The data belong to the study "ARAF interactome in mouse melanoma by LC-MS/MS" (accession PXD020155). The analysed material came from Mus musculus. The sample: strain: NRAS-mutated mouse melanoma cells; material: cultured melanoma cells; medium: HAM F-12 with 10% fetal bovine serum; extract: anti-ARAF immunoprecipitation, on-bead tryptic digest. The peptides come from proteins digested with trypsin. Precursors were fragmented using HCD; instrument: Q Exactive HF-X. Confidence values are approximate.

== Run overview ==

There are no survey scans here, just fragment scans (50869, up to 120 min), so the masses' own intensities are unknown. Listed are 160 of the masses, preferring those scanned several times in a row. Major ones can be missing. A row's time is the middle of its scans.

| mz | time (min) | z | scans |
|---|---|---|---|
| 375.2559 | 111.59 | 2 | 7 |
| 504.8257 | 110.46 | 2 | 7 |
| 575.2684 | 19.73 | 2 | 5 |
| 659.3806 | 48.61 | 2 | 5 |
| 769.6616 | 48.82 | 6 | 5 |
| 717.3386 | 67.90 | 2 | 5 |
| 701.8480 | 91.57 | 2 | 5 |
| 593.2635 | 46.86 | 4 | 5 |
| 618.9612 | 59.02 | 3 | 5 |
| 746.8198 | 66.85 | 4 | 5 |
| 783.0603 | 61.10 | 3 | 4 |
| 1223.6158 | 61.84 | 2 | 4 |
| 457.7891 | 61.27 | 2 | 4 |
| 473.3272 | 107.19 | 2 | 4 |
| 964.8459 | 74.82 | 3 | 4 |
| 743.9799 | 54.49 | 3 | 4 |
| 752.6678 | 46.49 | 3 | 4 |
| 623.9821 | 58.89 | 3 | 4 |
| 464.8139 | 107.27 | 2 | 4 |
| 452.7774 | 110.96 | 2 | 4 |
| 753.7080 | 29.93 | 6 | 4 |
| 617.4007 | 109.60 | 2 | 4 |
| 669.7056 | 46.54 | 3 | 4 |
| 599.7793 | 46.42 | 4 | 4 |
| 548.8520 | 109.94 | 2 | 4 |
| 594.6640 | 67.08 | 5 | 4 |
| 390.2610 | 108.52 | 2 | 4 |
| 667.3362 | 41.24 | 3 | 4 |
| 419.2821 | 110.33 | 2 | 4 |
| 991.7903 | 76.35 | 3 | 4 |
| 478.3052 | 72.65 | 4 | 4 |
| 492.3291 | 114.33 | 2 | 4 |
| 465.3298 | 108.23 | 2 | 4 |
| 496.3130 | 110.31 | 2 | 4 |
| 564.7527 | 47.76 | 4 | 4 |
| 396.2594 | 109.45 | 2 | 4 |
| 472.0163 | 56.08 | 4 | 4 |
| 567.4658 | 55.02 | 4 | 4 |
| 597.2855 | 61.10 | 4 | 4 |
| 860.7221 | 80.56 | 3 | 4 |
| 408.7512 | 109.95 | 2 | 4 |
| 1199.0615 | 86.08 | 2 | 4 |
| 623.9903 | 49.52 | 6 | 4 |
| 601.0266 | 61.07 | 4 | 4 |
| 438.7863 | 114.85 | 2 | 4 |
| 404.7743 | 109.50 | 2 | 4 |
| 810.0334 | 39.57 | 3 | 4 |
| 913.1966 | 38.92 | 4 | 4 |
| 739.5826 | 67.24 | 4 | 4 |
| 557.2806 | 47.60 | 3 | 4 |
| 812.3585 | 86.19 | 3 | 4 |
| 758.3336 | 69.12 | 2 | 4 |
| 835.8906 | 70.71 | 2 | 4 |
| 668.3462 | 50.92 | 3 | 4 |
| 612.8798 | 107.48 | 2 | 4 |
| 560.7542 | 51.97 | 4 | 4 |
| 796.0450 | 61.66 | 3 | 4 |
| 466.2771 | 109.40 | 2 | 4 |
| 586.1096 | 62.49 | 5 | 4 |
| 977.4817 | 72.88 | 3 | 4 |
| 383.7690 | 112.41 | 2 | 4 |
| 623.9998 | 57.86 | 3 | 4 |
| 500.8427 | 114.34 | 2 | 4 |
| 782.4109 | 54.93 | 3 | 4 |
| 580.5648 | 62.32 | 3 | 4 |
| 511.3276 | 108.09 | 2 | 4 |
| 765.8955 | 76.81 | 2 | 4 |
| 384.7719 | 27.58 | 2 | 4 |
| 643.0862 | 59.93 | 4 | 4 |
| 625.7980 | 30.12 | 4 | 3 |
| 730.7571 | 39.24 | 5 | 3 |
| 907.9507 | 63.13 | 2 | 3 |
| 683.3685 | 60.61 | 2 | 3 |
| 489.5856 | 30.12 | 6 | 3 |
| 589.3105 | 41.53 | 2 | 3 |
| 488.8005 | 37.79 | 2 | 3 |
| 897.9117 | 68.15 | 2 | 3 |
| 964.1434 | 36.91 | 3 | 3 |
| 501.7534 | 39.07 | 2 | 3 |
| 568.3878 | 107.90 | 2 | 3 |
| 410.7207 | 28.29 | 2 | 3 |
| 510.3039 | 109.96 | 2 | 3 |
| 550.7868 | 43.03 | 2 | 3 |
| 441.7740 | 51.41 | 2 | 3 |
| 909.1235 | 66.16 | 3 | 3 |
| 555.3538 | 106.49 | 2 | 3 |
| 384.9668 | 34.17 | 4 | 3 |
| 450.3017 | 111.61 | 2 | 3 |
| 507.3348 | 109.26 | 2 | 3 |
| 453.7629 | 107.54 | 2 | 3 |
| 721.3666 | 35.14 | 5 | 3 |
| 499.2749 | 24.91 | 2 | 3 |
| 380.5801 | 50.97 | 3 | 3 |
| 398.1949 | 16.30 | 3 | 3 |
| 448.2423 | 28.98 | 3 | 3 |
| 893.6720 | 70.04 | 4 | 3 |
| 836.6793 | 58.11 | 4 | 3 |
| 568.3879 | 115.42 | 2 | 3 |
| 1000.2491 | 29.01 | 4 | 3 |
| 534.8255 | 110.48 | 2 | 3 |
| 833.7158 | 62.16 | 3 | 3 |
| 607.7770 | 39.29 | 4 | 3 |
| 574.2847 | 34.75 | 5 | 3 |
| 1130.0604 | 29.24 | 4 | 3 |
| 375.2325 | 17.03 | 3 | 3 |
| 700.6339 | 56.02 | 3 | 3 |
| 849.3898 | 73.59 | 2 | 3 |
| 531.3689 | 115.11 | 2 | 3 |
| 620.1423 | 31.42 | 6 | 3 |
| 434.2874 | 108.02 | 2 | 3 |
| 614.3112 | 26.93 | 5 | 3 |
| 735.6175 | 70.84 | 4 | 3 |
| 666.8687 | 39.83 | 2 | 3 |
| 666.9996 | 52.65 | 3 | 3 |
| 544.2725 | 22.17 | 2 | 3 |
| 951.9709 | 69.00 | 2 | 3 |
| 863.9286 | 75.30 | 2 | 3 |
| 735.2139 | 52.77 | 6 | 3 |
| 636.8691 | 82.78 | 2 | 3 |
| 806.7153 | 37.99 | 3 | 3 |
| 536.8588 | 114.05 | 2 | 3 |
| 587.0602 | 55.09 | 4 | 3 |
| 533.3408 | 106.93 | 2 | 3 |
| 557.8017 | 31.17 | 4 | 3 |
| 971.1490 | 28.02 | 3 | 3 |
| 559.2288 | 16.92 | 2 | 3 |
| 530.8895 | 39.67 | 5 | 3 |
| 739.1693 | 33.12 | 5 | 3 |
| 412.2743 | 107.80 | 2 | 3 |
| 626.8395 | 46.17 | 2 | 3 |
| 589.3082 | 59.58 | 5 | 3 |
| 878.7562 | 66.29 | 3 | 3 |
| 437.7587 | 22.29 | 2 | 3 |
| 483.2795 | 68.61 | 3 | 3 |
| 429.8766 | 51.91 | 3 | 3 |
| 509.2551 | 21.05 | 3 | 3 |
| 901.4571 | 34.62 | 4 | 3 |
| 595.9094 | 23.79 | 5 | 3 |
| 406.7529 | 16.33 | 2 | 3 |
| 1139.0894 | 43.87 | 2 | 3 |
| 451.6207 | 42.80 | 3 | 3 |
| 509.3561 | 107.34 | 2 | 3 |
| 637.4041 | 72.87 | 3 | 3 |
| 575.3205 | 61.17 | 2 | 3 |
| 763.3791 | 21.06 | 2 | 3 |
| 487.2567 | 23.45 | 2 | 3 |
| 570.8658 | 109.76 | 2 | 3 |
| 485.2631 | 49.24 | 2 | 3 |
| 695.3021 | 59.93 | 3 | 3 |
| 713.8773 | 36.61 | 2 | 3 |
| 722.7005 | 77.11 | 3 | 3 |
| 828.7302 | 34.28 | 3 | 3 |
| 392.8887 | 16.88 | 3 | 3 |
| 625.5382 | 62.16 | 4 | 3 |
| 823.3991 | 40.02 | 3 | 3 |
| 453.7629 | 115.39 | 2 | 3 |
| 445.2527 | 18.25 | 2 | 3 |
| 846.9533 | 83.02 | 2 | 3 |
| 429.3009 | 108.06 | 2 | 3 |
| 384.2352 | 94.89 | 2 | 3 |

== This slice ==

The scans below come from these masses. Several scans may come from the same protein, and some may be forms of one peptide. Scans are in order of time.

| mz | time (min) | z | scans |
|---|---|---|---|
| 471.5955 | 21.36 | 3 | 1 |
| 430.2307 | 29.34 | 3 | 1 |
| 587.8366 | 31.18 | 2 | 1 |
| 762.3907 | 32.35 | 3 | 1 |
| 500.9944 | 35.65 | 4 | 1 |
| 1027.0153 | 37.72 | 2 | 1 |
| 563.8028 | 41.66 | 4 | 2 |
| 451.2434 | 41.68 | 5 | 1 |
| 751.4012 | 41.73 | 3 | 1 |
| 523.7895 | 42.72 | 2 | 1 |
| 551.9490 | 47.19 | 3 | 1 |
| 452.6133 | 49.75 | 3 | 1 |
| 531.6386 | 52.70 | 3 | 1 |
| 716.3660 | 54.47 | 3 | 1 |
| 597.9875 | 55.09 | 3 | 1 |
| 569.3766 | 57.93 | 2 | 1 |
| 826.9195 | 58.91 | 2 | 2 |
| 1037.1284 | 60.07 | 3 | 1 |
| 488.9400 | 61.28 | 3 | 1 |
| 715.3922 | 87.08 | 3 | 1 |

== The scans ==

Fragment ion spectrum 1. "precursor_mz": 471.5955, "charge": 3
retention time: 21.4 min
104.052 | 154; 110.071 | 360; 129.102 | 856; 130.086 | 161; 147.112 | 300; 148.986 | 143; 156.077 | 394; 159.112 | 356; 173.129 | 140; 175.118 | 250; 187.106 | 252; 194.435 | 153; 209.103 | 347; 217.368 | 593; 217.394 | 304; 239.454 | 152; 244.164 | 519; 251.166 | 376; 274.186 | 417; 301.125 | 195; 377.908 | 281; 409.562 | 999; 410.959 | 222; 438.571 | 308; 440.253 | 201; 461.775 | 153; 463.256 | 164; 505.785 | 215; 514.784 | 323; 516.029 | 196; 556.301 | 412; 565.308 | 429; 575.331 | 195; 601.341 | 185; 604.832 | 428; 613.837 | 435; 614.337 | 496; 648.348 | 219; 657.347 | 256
Fragment matches:
175.118  y1 +R
251.166  y4 2+ +GRL
514.784  y10 2+
565.308  y11 2+ +T
613.837  y12 2+ +P
409.562  y12 3+
657.347  y13 2+ +S
438.571  y13 3+
187.106  b2 +VS
505.785  y10-H2O 2+
556.301  y11-H2O 2+
604.832  y12-H2O 2+
648.348  y13-H2O 2+
159.112  a2
614.337  y12 2+ isotope
Best match: VSPTGAAGRDGRLR
How sure: high
From: Protein scribble homolog (Scrib, Q80U72)

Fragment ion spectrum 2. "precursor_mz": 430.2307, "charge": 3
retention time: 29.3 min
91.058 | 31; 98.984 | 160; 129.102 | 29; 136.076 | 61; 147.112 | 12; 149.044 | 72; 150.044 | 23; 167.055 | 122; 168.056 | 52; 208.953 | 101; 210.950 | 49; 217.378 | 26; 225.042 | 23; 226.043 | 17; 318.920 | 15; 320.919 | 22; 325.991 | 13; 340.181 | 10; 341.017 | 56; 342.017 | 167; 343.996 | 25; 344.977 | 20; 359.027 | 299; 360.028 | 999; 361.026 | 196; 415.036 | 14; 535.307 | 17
Fragment matches:
147.112  y1 +K
535.307  y5
129.102  y1-H2O
136.076  Imm-Y
Best match: KAVEYYSVTTK
How sure: low
From: Constitutive coactivator of PPAR-gamma-like protein 2 (Fam120c, Q8C3F2), if the peptide is right

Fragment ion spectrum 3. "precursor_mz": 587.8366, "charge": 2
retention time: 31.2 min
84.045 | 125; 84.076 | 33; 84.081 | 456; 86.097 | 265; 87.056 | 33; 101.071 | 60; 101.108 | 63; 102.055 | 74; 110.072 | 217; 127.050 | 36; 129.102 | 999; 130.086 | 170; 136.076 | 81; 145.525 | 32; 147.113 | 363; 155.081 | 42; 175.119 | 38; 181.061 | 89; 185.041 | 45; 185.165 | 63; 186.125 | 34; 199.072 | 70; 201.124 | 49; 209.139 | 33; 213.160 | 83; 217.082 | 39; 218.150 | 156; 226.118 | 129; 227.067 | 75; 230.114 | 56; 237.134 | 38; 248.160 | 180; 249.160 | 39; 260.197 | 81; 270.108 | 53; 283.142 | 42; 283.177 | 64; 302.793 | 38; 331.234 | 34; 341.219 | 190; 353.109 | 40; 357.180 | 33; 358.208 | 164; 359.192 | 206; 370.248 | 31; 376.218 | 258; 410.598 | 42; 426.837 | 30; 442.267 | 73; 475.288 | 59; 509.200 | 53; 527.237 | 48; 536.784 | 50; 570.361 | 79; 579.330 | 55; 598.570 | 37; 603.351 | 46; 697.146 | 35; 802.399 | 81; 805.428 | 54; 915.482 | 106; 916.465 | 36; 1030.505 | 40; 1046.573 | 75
Fragment matches:
147.113  y1 +K
260.197  y2 +I
805.428  y7
1046.573  y10 +GAI
186.125  b2 +KG
370.248  b4 +AI
802.399  b8
915.482  b9 +I
129.102  y1-H2O
130.086  y1-NH3
101.108  a1
579.330  precursor-NH3 2+
359.192  int(AISS)
84.045  Imm-E-H2O
84.081  Imm-K-NH3
86.097  Imm-L/I
102.055  Imm-E
Best match: KGAISSEEIIK
How sure: very high
From: Mediator of RNA polymerase II transcription subunit 4 (Med4, Q9CQA5)

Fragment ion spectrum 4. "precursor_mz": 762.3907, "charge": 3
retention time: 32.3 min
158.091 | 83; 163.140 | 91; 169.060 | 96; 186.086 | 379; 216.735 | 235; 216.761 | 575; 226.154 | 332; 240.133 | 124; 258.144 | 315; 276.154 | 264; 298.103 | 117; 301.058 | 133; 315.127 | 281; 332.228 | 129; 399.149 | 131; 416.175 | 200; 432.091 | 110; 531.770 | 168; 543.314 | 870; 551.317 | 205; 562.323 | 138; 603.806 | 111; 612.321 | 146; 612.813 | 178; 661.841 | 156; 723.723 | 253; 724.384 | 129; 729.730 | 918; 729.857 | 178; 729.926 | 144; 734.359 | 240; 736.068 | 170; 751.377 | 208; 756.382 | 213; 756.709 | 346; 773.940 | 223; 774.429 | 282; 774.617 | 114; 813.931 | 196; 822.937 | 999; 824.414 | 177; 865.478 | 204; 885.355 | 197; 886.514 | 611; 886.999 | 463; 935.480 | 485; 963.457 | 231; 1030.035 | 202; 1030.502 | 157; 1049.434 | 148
Fragment matches:
276.154  y2 +EK
543.314  y5 +PGI
963.457  y8 +PRS[Phospho]
531.770  y9 2+ +V
822.937  y14 2+
935.480  y16 2+ +PK
186.086  b2 +AN
315.127  b3 +E
416.175  b4 +T
612.321  b11 2+
661.841  b12 2+ +V
258.144  y2-H2O
865.478  y8-H3PO4
773.940  y14-H3PO4 2+
813.931  y14-H2O 2+
886.514  y16-H3PO4 2+
169.060  b2-NH3
298.103  b3-NH3
399.149  b4-NH3
603.806  b11-NH3 2+
158.091  a2
729.730  precursor-H3PO4 3+
756.382  precursor-H2O 3+
756.709  precursor-NH3 3+
226.154  int(PK)
551.317  int(PKPVE)
Best match: ANETPKPVEKEVPRS[Phospho]PGIEK
How sure: moderate
From: Protein PRRC2B (Prrc2b, Q7TPM1), if the peptide is right

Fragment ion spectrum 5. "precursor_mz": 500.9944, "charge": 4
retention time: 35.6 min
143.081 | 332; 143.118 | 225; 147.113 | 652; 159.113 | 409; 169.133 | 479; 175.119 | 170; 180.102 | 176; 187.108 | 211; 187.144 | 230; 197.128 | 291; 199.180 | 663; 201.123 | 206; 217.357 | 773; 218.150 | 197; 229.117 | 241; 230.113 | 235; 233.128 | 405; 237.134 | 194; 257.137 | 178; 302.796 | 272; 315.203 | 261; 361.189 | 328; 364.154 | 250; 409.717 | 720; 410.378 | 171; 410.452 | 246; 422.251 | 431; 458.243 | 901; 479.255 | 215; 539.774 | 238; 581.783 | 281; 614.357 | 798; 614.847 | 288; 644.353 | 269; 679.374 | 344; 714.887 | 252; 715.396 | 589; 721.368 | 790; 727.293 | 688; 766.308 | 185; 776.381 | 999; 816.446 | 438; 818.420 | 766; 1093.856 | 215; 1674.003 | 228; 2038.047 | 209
Fragment matches:
175.119  y1 +R
721.368  y6
361.189  y6 2+
818.420  y7 +P
409.717  y7 2+
458.243  y8 2+ +P
539.774  y9 2+ +Y
727.293  b5
364.154  b5 2+
Best match: M[Oxidation]QHWQPVYPPPSHPQR
How sure: high
From: Protein PRRC2B (Prrc2b, Q7TPM1)

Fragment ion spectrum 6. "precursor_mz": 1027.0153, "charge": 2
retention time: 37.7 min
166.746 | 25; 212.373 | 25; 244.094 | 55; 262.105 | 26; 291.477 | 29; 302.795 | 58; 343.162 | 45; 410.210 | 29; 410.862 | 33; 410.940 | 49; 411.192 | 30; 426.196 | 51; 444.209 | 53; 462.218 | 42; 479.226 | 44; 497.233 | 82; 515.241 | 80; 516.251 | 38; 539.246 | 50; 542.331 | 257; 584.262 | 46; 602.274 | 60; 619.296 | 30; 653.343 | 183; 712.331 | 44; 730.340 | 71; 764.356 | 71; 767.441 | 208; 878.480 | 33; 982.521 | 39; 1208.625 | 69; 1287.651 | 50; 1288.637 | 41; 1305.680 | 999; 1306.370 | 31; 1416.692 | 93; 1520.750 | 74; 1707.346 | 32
Fragment matches:
542.331  y5
767.441  y7 +PQ
982.521  y9 +SQ
1208.625  y11 +PE
1305.680  y12 +P
653.343  y12 2+
262.105  b3 +SSS
462.218  b5 +VT
878.480  y8-NH3
1288.637  y12-NH3
244.094  b3-H2O
343.162  b4-H2O
444.209  b5-H2O
515.241  b6-H2O
602.274  b7-H2O
730.340  b8-H2O
539.246  int(PPESQ)
Best match: SSSVTASQPPESQPQPGLQK
How sure: high
From: Protein PRRC2B (Prrc2b, Q7TPM1)

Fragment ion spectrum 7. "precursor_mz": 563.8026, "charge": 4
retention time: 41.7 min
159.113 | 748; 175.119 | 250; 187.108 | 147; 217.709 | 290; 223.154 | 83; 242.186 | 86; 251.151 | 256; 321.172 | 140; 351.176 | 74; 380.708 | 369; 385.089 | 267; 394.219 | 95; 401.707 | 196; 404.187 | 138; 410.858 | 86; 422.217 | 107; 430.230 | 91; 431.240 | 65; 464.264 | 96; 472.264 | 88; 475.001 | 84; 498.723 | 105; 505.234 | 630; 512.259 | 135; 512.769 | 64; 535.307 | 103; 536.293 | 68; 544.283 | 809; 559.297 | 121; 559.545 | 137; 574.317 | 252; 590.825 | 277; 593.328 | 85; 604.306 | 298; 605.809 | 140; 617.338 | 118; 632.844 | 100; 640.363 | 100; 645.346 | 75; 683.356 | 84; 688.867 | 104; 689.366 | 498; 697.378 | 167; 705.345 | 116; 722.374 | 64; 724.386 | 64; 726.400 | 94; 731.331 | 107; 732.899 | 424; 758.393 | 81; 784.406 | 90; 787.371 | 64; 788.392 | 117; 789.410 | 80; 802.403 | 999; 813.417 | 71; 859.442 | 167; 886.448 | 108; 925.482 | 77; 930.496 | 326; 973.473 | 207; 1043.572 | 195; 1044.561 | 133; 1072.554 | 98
Fragment matches:
175.119  y1 +R
404.187  y3 +ND
505.234  y4 +T
604.306  y5 +V
705.345  y6 +T
802.403  y7 +P
401.707  y7 2+
930.496  y8 +K
1043.572  y9 +L
590.825  y10 2+ +H
394.219  y10 3+
640.363  y11 2+ +V
697.378  y12 2+ +N
732.899  y13 2+ +A
689.366  y18 3+
187.108  b2 +SV
544.283  b5 +SRN
321.172  b6 2+ +P
788.392  b7 +F
859.442  b8 +A
430.230  b8 2+
973.473  b9 +N
1072.554  b10 +V
784.406  y7-H2O
688.867  y12-NH3 2+
724.386  y13-NH3 2+
159.113  a2
1044.561  a10
559.297  precursor-H2O 4+
559.545  precursor-NH3 4+
223.154  int(HL-CO)
242.186  int(LK)
251.151  int(HL)
351.176  int(NVH)
422.217  int(ANVH)
464.264  int(NVHL)
Best match: SVSRNPFANVHLKPTVTNDR
How sure: very high
From: BAR/IMD domain-containing adapter protein 2 (Baiap2, Q8BKX1)

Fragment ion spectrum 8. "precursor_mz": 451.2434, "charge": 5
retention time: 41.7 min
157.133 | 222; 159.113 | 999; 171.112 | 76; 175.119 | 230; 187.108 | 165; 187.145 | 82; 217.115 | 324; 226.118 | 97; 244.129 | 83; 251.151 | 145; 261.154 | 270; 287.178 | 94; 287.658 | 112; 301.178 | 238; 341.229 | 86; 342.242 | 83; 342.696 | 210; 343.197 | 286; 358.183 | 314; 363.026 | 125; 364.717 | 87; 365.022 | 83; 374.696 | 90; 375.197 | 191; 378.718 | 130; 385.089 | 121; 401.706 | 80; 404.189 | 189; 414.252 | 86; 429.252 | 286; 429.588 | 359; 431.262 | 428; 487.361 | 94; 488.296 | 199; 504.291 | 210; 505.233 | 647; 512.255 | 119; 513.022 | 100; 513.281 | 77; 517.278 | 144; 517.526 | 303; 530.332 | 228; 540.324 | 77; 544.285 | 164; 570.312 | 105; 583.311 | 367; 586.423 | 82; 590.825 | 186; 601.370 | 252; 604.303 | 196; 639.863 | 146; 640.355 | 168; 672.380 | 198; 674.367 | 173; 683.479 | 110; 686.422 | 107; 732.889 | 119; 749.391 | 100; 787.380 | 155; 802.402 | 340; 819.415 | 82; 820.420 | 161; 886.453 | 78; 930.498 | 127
The same neutral mass as scan 7, in a different charge state and at about the same time. The peaks in common include that scan's y4, y5, y7, y7 2+, y8, y10 2+, y11 2+ and y13 2+.
Fragment matches:
175.119  y1 +R
404.189  y3 +ND
505.233  y4 +T
604.303  y5 +V
802.402  y7 +PT
401.706  y7 2+
930.498  y8 +K
590.825  y10 2+ +HL
640.355  y11 2+ +V
732.889  y13 2+ +AN
570.312  y15 3+ +PF
187.108  b2 +SV
544.285  b5 +SRN
513.281  y9-H2O 2+
159.113  a2
358.183  int(SRN)
Best match: SVSRNPFANVHLKPTVTNDR
How sure: very high
From: BAR/IMD domain-containing adapter protein 2 (Baiap2, Q8BKX1)

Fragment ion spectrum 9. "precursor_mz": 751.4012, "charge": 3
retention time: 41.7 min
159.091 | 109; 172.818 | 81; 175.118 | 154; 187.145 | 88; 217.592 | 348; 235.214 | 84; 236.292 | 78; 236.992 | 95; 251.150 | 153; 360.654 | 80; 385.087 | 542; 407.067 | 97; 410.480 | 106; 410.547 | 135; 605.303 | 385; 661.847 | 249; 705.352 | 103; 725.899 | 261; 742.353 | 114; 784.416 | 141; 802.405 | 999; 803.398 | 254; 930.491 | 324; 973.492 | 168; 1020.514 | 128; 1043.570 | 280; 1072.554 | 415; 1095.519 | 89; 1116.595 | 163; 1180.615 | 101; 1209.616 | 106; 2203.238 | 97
Same neutral mass as scan 7, in a different charge state and at about the same time. The peaks in common include scan 7's b9, b10, y1, y6, y7, y8 and y9.
Fragment matches:
175.118  y1 +R
705.352  y6
802.405  y7 +P
930.491  y8 +K
1043.570  y9 +L
973.492  b9
1072.554  b10 +V
1209.616  b11 +H
605.303  b11 2+
661.847  b12 2+ +L
725.899  b13 2+ +K
251.150  int(HL)
Best match: SVSRNPFANVHLKPTVTNDR
How sure: high
From: BAR/IMD domain-containing adapter protein 2 (Baiap2, Q8BKX1)

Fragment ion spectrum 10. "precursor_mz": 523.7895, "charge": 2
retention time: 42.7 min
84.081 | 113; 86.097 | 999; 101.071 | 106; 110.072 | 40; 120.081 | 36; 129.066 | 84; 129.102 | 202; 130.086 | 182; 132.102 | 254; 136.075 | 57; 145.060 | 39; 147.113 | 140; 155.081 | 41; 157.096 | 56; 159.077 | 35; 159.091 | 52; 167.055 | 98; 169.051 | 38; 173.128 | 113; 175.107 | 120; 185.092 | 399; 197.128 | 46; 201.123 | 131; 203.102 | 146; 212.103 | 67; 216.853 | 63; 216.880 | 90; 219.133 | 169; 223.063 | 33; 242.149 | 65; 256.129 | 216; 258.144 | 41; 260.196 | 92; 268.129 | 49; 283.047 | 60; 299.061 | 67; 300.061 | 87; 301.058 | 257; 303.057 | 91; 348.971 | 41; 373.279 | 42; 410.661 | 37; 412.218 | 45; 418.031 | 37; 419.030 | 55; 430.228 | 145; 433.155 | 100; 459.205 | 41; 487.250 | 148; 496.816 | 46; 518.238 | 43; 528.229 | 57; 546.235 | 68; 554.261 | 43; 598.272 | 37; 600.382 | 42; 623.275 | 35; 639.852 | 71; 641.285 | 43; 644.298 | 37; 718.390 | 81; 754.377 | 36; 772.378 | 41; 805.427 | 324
Compared with scan 3, the neutral mass is about 128.09 Da lighter. Recurring here: that scan's y1, y2 and y7. Shifted by that mass: that scan's b4 to 242.149 (b3 here).
Fragment matches:
147.113  y1 +K
260.196  y2 +I
373.279  y3 +I
718.390  y6 +SEE
805.427  y7 +S
129.066  b2 +GA
242.149  b3 +I
129.102  y1-H2O
130.086  y1-NH3
101.071  a2
433.155  int(SSEE)
459.205  int(SEEI)
84.081  Imm-K-NH3
86.097  Imm-L/I
Best match: GAISSEEIIK
How sure: very high
From: Mediator of RNA polymerase II transcription subunit 4 (Med4, Q9CQA5)

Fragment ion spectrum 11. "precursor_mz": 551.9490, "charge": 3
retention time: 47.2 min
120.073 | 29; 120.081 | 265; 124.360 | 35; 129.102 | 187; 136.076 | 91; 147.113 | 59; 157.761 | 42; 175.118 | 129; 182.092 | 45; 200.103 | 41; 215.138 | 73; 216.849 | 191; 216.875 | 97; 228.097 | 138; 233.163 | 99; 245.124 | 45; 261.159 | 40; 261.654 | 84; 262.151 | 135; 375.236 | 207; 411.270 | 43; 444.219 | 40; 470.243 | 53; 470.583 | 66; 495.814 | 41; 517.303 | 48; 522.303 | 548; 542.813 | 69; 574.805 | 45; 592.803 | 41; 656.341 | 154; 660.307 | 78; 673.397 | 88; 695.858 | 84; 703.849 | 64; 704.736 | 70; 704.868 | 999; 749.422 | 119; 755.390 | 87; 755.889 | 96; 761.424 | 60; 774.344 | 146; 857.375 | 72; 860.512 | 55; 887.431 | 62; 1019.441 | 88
Fragment matches:
175.118  y1 +R
262.151  y2 +S
375.236  y3 +I
522.303  y4 +F
261.654  y4 2+
749.422  y7 +GGI
574.805  y11 2+
656.341  y12 2+ +Y
704.868  y13 2+ +P
755.390  y14 2+ +T
1019.441  b11
245.124  y2-NH3
695.858  y13-H2O 2+
228.097  b3-H2O
233.163  int(IF-CO)
261.159  int(IF)
660.307  int(PYRAGD)
120.081  Imm-F
136.076  Imm-Y
755.889  y14 2+ isotope
Best match: GSTPYRAGDGGIFISR
How sure: very high
From: Protein scribble homolog (Scrib, Q80U72)

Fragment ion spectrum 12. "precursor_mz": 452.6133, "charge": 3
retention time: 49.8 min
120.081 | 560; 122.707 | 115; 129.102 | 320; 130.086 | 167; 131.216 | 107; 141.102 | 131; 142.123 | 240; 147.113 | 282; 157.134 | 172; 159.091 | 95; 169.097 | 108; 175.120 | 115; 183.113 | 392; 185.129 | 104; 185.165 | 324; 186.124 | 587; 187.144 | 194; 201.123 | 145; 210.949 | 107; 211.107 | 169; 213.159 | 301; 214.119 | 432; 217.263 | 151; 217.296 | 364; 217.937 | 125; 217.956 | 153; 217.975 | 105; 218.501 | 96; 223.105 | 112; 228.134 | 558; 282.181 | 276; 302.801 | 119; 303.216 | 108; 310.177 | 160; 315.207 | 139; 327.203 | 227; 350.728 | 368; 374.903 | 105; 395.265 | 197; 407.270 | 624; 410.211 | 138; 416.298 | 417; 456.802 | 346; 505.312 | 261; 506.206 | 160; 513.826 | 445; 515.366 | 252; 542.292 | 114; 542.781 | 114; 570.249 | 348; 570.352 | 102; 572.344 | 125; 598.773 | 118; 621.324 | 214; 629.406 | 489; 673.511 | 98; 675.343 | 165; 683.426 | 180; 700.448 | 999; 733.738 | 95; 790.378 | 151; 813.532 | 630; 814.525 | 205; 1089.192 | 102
Fragment matches:
147.113  y1 +K
700.448  y6
350.728  y6 2+
813.532  y7 +L
407.270  y7 2+
130.086  y1-NH3
683.426  y6-NH3
Best match: KQTQGLIVLLDK
How sure: very low
Runners-up: ISSLLRDLPTLK (very low)
Another sequence also explains some of the peaks.
From: T cell receptor alpha variable 5D-4 (Trav5d-4, Q5R1F6), if the peptide is right

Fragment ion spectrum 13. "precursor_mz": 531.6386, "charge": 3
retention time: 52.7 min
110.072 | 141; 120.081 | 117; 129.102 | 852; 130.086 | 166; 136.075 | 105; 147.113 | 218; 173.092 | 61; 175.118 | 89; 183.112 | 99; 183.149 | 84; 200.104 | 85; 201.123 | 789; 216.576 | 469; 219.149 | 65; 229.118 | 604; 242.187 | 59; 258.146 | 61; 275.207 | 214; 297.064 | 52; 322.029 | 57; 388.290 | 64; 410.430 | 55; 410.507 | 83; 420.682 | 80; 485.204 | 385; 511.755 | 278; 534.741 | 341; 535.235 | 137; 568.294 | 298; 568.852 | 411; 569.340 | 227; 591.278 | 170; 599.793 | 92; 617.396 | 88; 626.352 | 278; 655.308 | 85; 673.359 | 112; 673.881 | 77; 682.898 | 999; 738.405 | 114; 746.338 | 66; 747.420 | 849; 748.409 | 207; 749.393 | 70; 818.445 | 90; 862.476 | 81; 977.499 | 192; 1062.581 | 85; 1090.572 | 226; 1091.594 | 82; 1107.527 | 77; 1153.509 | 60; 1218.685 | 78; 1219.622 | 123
Fragment matches:
147.113  y1 +K
275.207  y2 +K
388.290  y3 +L
617.396  y6 +SAA
626.352  y11 2+
682.898  y12 2+ +L
747.420  y13 2+ +E
229.118  b2 +VE
129.102  y1-H2O
130.086  y1-NH3
201.123  a2
242.187  int(LK)
136.075  Imm-Y
Best match: VELDSRYLSAALKK
How sure: very high
From: BAR/IMD domain-containing adapter protein 2 (Baiap2, Q8BKX1)

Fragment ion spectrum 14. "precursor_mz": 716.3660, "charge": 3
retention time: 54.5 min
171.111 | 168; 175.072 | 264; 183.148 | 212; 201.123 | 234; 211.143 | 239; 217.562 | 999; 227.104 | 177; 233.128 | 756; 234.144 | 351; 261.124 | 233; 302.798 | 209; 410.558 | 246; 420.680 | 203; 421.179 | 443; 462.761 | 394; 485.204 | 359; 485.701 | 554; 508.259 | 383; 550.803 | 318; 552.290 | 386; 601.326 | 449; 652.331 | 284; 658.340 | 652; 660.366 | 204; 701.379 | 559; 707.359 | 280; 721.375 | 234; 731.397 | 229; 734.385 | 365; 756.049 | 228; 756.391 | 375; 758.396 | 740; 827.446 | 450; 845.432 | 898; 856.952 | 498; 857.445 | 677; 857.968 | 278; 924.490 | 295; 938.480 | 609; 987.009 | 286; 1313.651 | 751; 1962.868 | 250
Fragment matches:
234.144  y2 +SK
701.379  y7
758.396  y8 +G
845.432  y9 +S
1313.651  y13
721.375  y14 2+ +K
856.952  y17 2+ +GTL
938.480  y18 2+ +Y
987.009  y19 2+ +P
658.340  y19 3+
175.072  b2 +SS
857.445  b17 2+
660.366  int(PYGTLK)
Best match: SSPYGTLKPEEISGPGLAESK
How sure: very high
From: Protein PRRC2B (Prrc2b, Q7TPM1)

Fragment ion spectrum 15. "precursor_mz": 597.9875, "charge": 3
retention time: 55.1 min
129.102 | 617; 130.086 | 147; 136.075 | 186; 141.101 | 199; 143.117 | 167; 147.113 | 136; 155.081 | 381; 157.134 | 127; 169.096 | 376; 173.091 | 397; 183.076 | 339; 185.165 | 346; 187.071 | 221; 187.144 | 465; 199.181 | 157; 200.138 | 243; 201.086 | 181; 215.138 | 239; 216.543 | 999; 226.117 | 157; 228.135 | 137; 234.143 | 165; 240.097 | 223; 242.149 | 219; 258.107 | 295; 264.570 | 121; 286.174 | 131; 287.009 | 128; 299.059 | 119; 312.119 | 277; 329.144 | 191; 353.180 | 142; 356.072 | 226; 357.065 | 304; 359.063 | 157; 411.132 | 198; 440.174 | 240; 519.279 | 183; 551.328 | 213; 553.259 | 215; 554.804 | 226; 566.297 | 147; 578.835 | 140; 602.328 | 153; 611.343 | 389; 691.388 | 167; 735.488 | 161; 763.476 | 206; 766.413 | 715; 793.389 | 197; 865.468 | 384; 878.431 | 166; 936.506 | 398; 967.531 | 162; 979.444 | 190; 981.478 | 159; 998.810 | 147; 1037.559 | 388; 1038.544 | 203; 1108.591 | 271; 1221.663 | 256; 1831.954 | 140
Fragment matches:
147.113  y1 +K
766.413  y6
865.468  y7 +V
936.506  y8 +A
1037.559  y9 +T
519.279  y9 2+
1108.591  y10 +A
554.804  y10 2+
1221.663  y11 +L
611.343  y11 2+
201.086  b2 +EA
129.102  y1-H2O
130.086  y1-NH3
602.328  y11-H2O 2+
183.076  b2-H2O
312.119  b3-H2O
440.174  b4-H2O
553.259  b5-H2O
173.091  a2
286.174  int(LAT)
329.144  int(AEQ)
136.075  Imm-Y
Best match: EAEQILATAVYQAKEK
How sure: very high
From: Mediator of RNA polymerase II transcription subunit 4 (Med4, Q9CQA5)

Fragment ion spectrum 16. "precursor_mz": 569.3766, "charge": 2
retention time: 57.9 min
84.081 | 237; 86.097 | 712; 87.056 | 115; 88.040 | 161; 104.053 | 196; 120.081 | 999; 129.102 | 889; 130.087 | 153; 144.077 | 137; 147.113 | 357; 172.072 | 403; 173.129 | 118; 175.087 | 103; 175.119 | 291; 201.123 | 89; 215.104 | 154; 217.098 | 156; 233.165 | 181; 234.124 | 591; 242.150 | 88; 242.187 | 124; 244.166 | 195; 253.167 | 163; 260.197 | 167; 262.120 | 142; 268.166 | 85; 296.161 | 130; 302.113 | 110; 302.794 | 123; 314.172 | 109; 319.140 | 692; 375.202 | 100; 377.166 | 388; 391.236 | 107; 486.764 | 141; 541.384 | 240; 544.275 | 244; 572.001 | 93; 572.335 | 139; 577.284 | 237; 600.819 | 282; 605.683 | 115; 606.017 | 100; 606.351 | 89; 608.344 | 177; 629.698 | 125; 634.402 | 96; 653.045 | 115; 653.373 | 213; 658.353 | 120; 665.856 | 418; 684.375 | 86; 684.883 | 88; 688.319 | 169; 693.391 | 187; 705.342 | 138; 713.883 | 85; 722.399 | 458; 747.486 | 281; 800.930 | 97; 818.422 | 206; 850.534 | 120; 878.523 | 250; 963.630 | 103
Fragment matches:
175.119  y1 +R
850.534  b8
963.630  b9 +L
253.167  b2-NH3
86.097  Imm-L/I
Best match: IRVTVPALLR
How sure: low
From: N-acyl-aromatic-L-amino acid amidohydrolase (carboxylate-forming) (Acy3, Q91XE4), if the peptide is right

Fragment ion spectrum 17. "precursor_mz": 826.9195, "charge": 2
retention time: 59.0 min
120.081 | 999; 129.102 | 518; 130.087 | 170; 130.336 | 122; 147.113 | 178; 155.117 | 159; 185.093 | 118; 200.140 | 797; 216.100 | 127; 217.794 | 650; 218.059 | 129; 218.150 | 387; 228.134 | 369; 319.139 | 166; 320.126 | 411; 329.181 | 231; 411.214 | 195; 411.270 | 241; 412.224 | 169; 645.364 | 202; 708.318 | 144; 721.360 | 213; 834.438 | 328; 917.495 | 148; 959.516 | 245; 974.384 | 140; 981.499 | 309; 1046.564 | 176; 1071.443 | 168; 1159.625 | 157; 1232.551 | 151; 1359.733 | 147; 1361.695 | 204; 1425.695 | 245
Fragment matches:
147.113  y1 +K
218.150  y2 +A
721.360  y6
834.438  y7 +L
981.499  y8 +F
1425.695  y12
228.134  b2 +NL
329.181  b3 +T
129.102  y1-H2O
130.087  y1-NH3
412.224  b4-H2O
200.140  a2
120.081  Imm-F
Best match: NLTTNQFLM[Oxidation]QEVAK
How sure: very high
From: Constitutive coactivator of PPAR-gamma-like protein 2 (Fam120c, Q8C3F2)

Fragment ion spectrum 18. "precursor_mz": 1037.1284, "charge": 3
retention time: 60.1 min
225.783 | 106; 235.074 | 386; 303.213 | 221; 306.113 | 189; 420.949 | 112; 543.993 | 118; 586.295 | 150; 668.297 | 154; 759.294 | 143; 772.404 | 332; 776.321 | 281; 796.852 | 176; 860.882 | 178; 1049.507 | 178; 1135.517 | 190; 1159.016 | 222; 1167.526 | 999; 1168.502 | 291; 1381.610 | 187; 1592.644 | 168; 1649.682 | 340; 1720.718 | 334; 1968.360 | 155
Fragment matches:
303.213  y2 +RK
772.404  y6
1049.507  y8 +YN
796.852  y13 2+
860.882  y15 2+ +AG
1167.526  y21 2+
235.074  b2 +M[Oxidation]S
306.113  b3 +A
776.321  b7
1159.016  y21-NH3 2+
759.294  b7-NH3
Best match: M[Oxidation]SAQENVPVM[Oxidation]NGVAGPDSEDYNPWADRK
How sure: high
From: BAR/IMD domain-containing adapter protein 2 (Baiap2, Q8BKX1)

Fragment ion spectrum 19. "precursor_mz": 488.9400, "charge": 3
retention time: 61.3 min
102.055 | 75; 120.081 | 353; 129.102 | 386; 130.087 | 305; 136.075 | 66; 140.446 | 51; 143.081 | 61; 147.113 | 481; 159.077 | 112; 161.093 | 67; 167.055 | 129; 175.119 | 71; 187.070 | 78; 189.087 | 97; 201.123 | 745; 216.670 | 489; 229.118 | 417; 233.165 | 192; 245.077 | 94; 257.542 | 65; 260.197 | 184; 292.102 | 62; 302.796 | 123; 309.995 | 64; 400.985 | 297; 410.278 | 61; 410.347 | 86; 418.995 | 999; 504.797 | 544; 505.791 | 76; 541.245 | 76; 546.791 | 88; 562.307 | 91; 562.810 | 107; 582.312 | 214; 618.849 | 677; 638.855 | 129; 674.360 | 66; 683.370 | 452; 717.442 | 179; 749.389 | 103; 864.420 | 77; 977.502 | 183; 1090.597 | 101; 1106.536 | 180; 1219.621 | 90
Relative to scan 13, this peptide measures about 128.10 Da lighter. The peaks in common include scan 13's b2 and y1. Moved by the same mass, divided by the ion's charge: that scan's y3 to 260.197 (y2 here), y11 2+ to 562.307 (y10 2+ here), y12 2+ to 618.849 (y11 2+ here), y13 2+ to 683.370 (y12 2+ here).
Fragment matches:
147.113  y1 +K
260.197  y2 +L
504.797  y9 2+
562.307  y10 2+ +D
618.849  y11 2+ +L
683.370  y12 2+ +E
229.118  b2 +VE
129.102  y1-H2O
130.087  y1-NH3
674.360  y12-H2O 2+
201.123  a2
143.081  int(AA)
159.077  int(SA)
102.055  Imm-E
136.075  Imm-Y
562.810  y10 2+ isotope
Best match: VELDSRYLSAALK
How sure: very high
From: BAR/IMD domain-containing adapter protein 2 (Baiap2, Q8BKX1)

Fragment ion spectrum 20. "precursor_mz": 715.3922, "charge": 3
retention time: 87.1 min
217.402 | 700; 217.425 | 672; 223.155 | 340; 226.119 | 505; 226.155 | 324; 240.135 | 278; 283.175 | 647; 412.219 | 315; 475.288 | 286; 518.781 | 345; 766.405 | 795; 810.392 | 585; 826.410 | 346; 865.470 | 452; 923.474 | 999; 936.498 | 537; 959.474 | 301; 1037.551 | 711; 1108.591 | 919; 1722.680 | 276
Compared with scan 15, the neutral mass is about 352.21 Da heavier. Shared peaks include that scan's y6, y7, y8, y9 and y10.
Fragment matches:
475.288  y4
766.405  y6 +YQ
865.470  y7 +V
936.498  y8 +A
1037.551  y9 +T
1108.591  y10 +A
810.392  b7
923.474  b8 +I
518.781  b9 2+ +L
Best match: [Gln->pyro-Glu]-QLKEAEQILATAVYQAKEK
How sure: high
From: Mediator of RNA polymerase II transcription subunit 4 (Med4, Q9CQA5)

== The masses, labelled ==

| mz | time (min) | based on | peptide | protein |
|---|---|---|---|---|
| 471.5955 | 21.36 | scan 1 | VSPTGAAGRDGRLR | Scrib |
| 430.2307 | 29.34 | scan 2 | KAVEYYSVTTK (uncertain) | Fam120c, if the peptide is right |
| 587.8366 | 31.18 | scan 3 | KGAISSEEIIK | Med4 |
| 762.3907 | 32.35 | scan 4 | ANETPKPVEKEVPRS[Phospho]PGIEK (uncertain) | Prrc2b, if the peptide is right |
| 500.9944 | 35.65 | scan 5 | M[Oxidation]QHWQPVYPPPSHPQR | Prrc2b |
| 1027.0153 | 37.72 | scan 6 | SSSVTASQPPESQPQPGLQK | Prrc2b |
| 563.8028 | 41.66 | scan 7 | SVSRNPFANVHLKPTVTNDR | Baiap2 |
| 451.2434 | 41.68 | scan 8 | SVSRNPFANVHLKPTVTNDR | Baiap2 |
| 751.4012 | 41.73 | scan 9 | SVSRNPFANVHLKPTVTNDR | Baiap2 |
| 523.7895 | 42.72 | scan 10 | GAISSEEIIK | Med4 |
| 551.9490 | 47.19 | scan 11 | GSTPYRAGDGGIFISR | Scrib |
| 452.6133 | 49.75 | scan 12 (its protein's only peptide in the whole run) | KQTQGLIVLLDK (only a guess) | Trav5d-4, if the peptide is right (rests on one peptide) |
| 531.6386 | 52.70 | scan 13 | VELDSRYLSAALKK | Baiap2 |
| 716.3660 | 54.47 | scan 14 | SSPYGTLKPEEISGPGLAESK | Prrc2b |
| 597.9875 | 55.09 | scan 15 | EAEQILATAVYQAKEK | Med4 |
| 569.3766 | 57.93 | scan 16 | IRVTVPALLR (uncertain) | Acy3, if the peptide is right |
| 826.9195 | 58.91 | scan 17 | NLTTNQFLM[Oxidation]QEVAK | Fam120c |
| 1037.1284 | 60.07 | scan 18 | M[Oxidation]SAQENVPVM[Oxidation]NGVAGPDSEDYNPWADRK | Baiap2 |
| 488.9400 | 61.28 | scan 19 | VELDSRYLSAALK | Baiap2 |
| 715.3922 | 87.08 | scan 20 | [Gln->pyro-Glu]-QLKEAEQILATAVYQAKEK | Med4 |

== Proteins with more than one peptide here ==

- Scans 1 and 11: 2 peptides of Protein scribble homolog (Scrib, Q80U72). These scans cover residues 867-882 and 1125-1138 of its 1665 residues.
- Scans 3, 10, 15 and 20: 4 peptides of Mediator of RNA polymerase II transcription subunit 4 (Med4, Q9CQA5). These scans cover residues 113-131 and 140-150 of its 270 residues.
- Scans 5, 6 and 14: 3 peptides of Protein PRRC2B (Prrc2b, Q7TPM1). These scans cover residues 98-117, 660-675 and 1006-1026 of its 1486 residues. Scan 4 may belong here too.
- Scans 7, 8, 9, 13, 18 and 19: 4 peptides of BAR/IMD domain-containing adapter protein 2 (Baiap2, Q8BKX1). These scans cover residues 109-122, 291-318 and 510-529 of its 535 residues.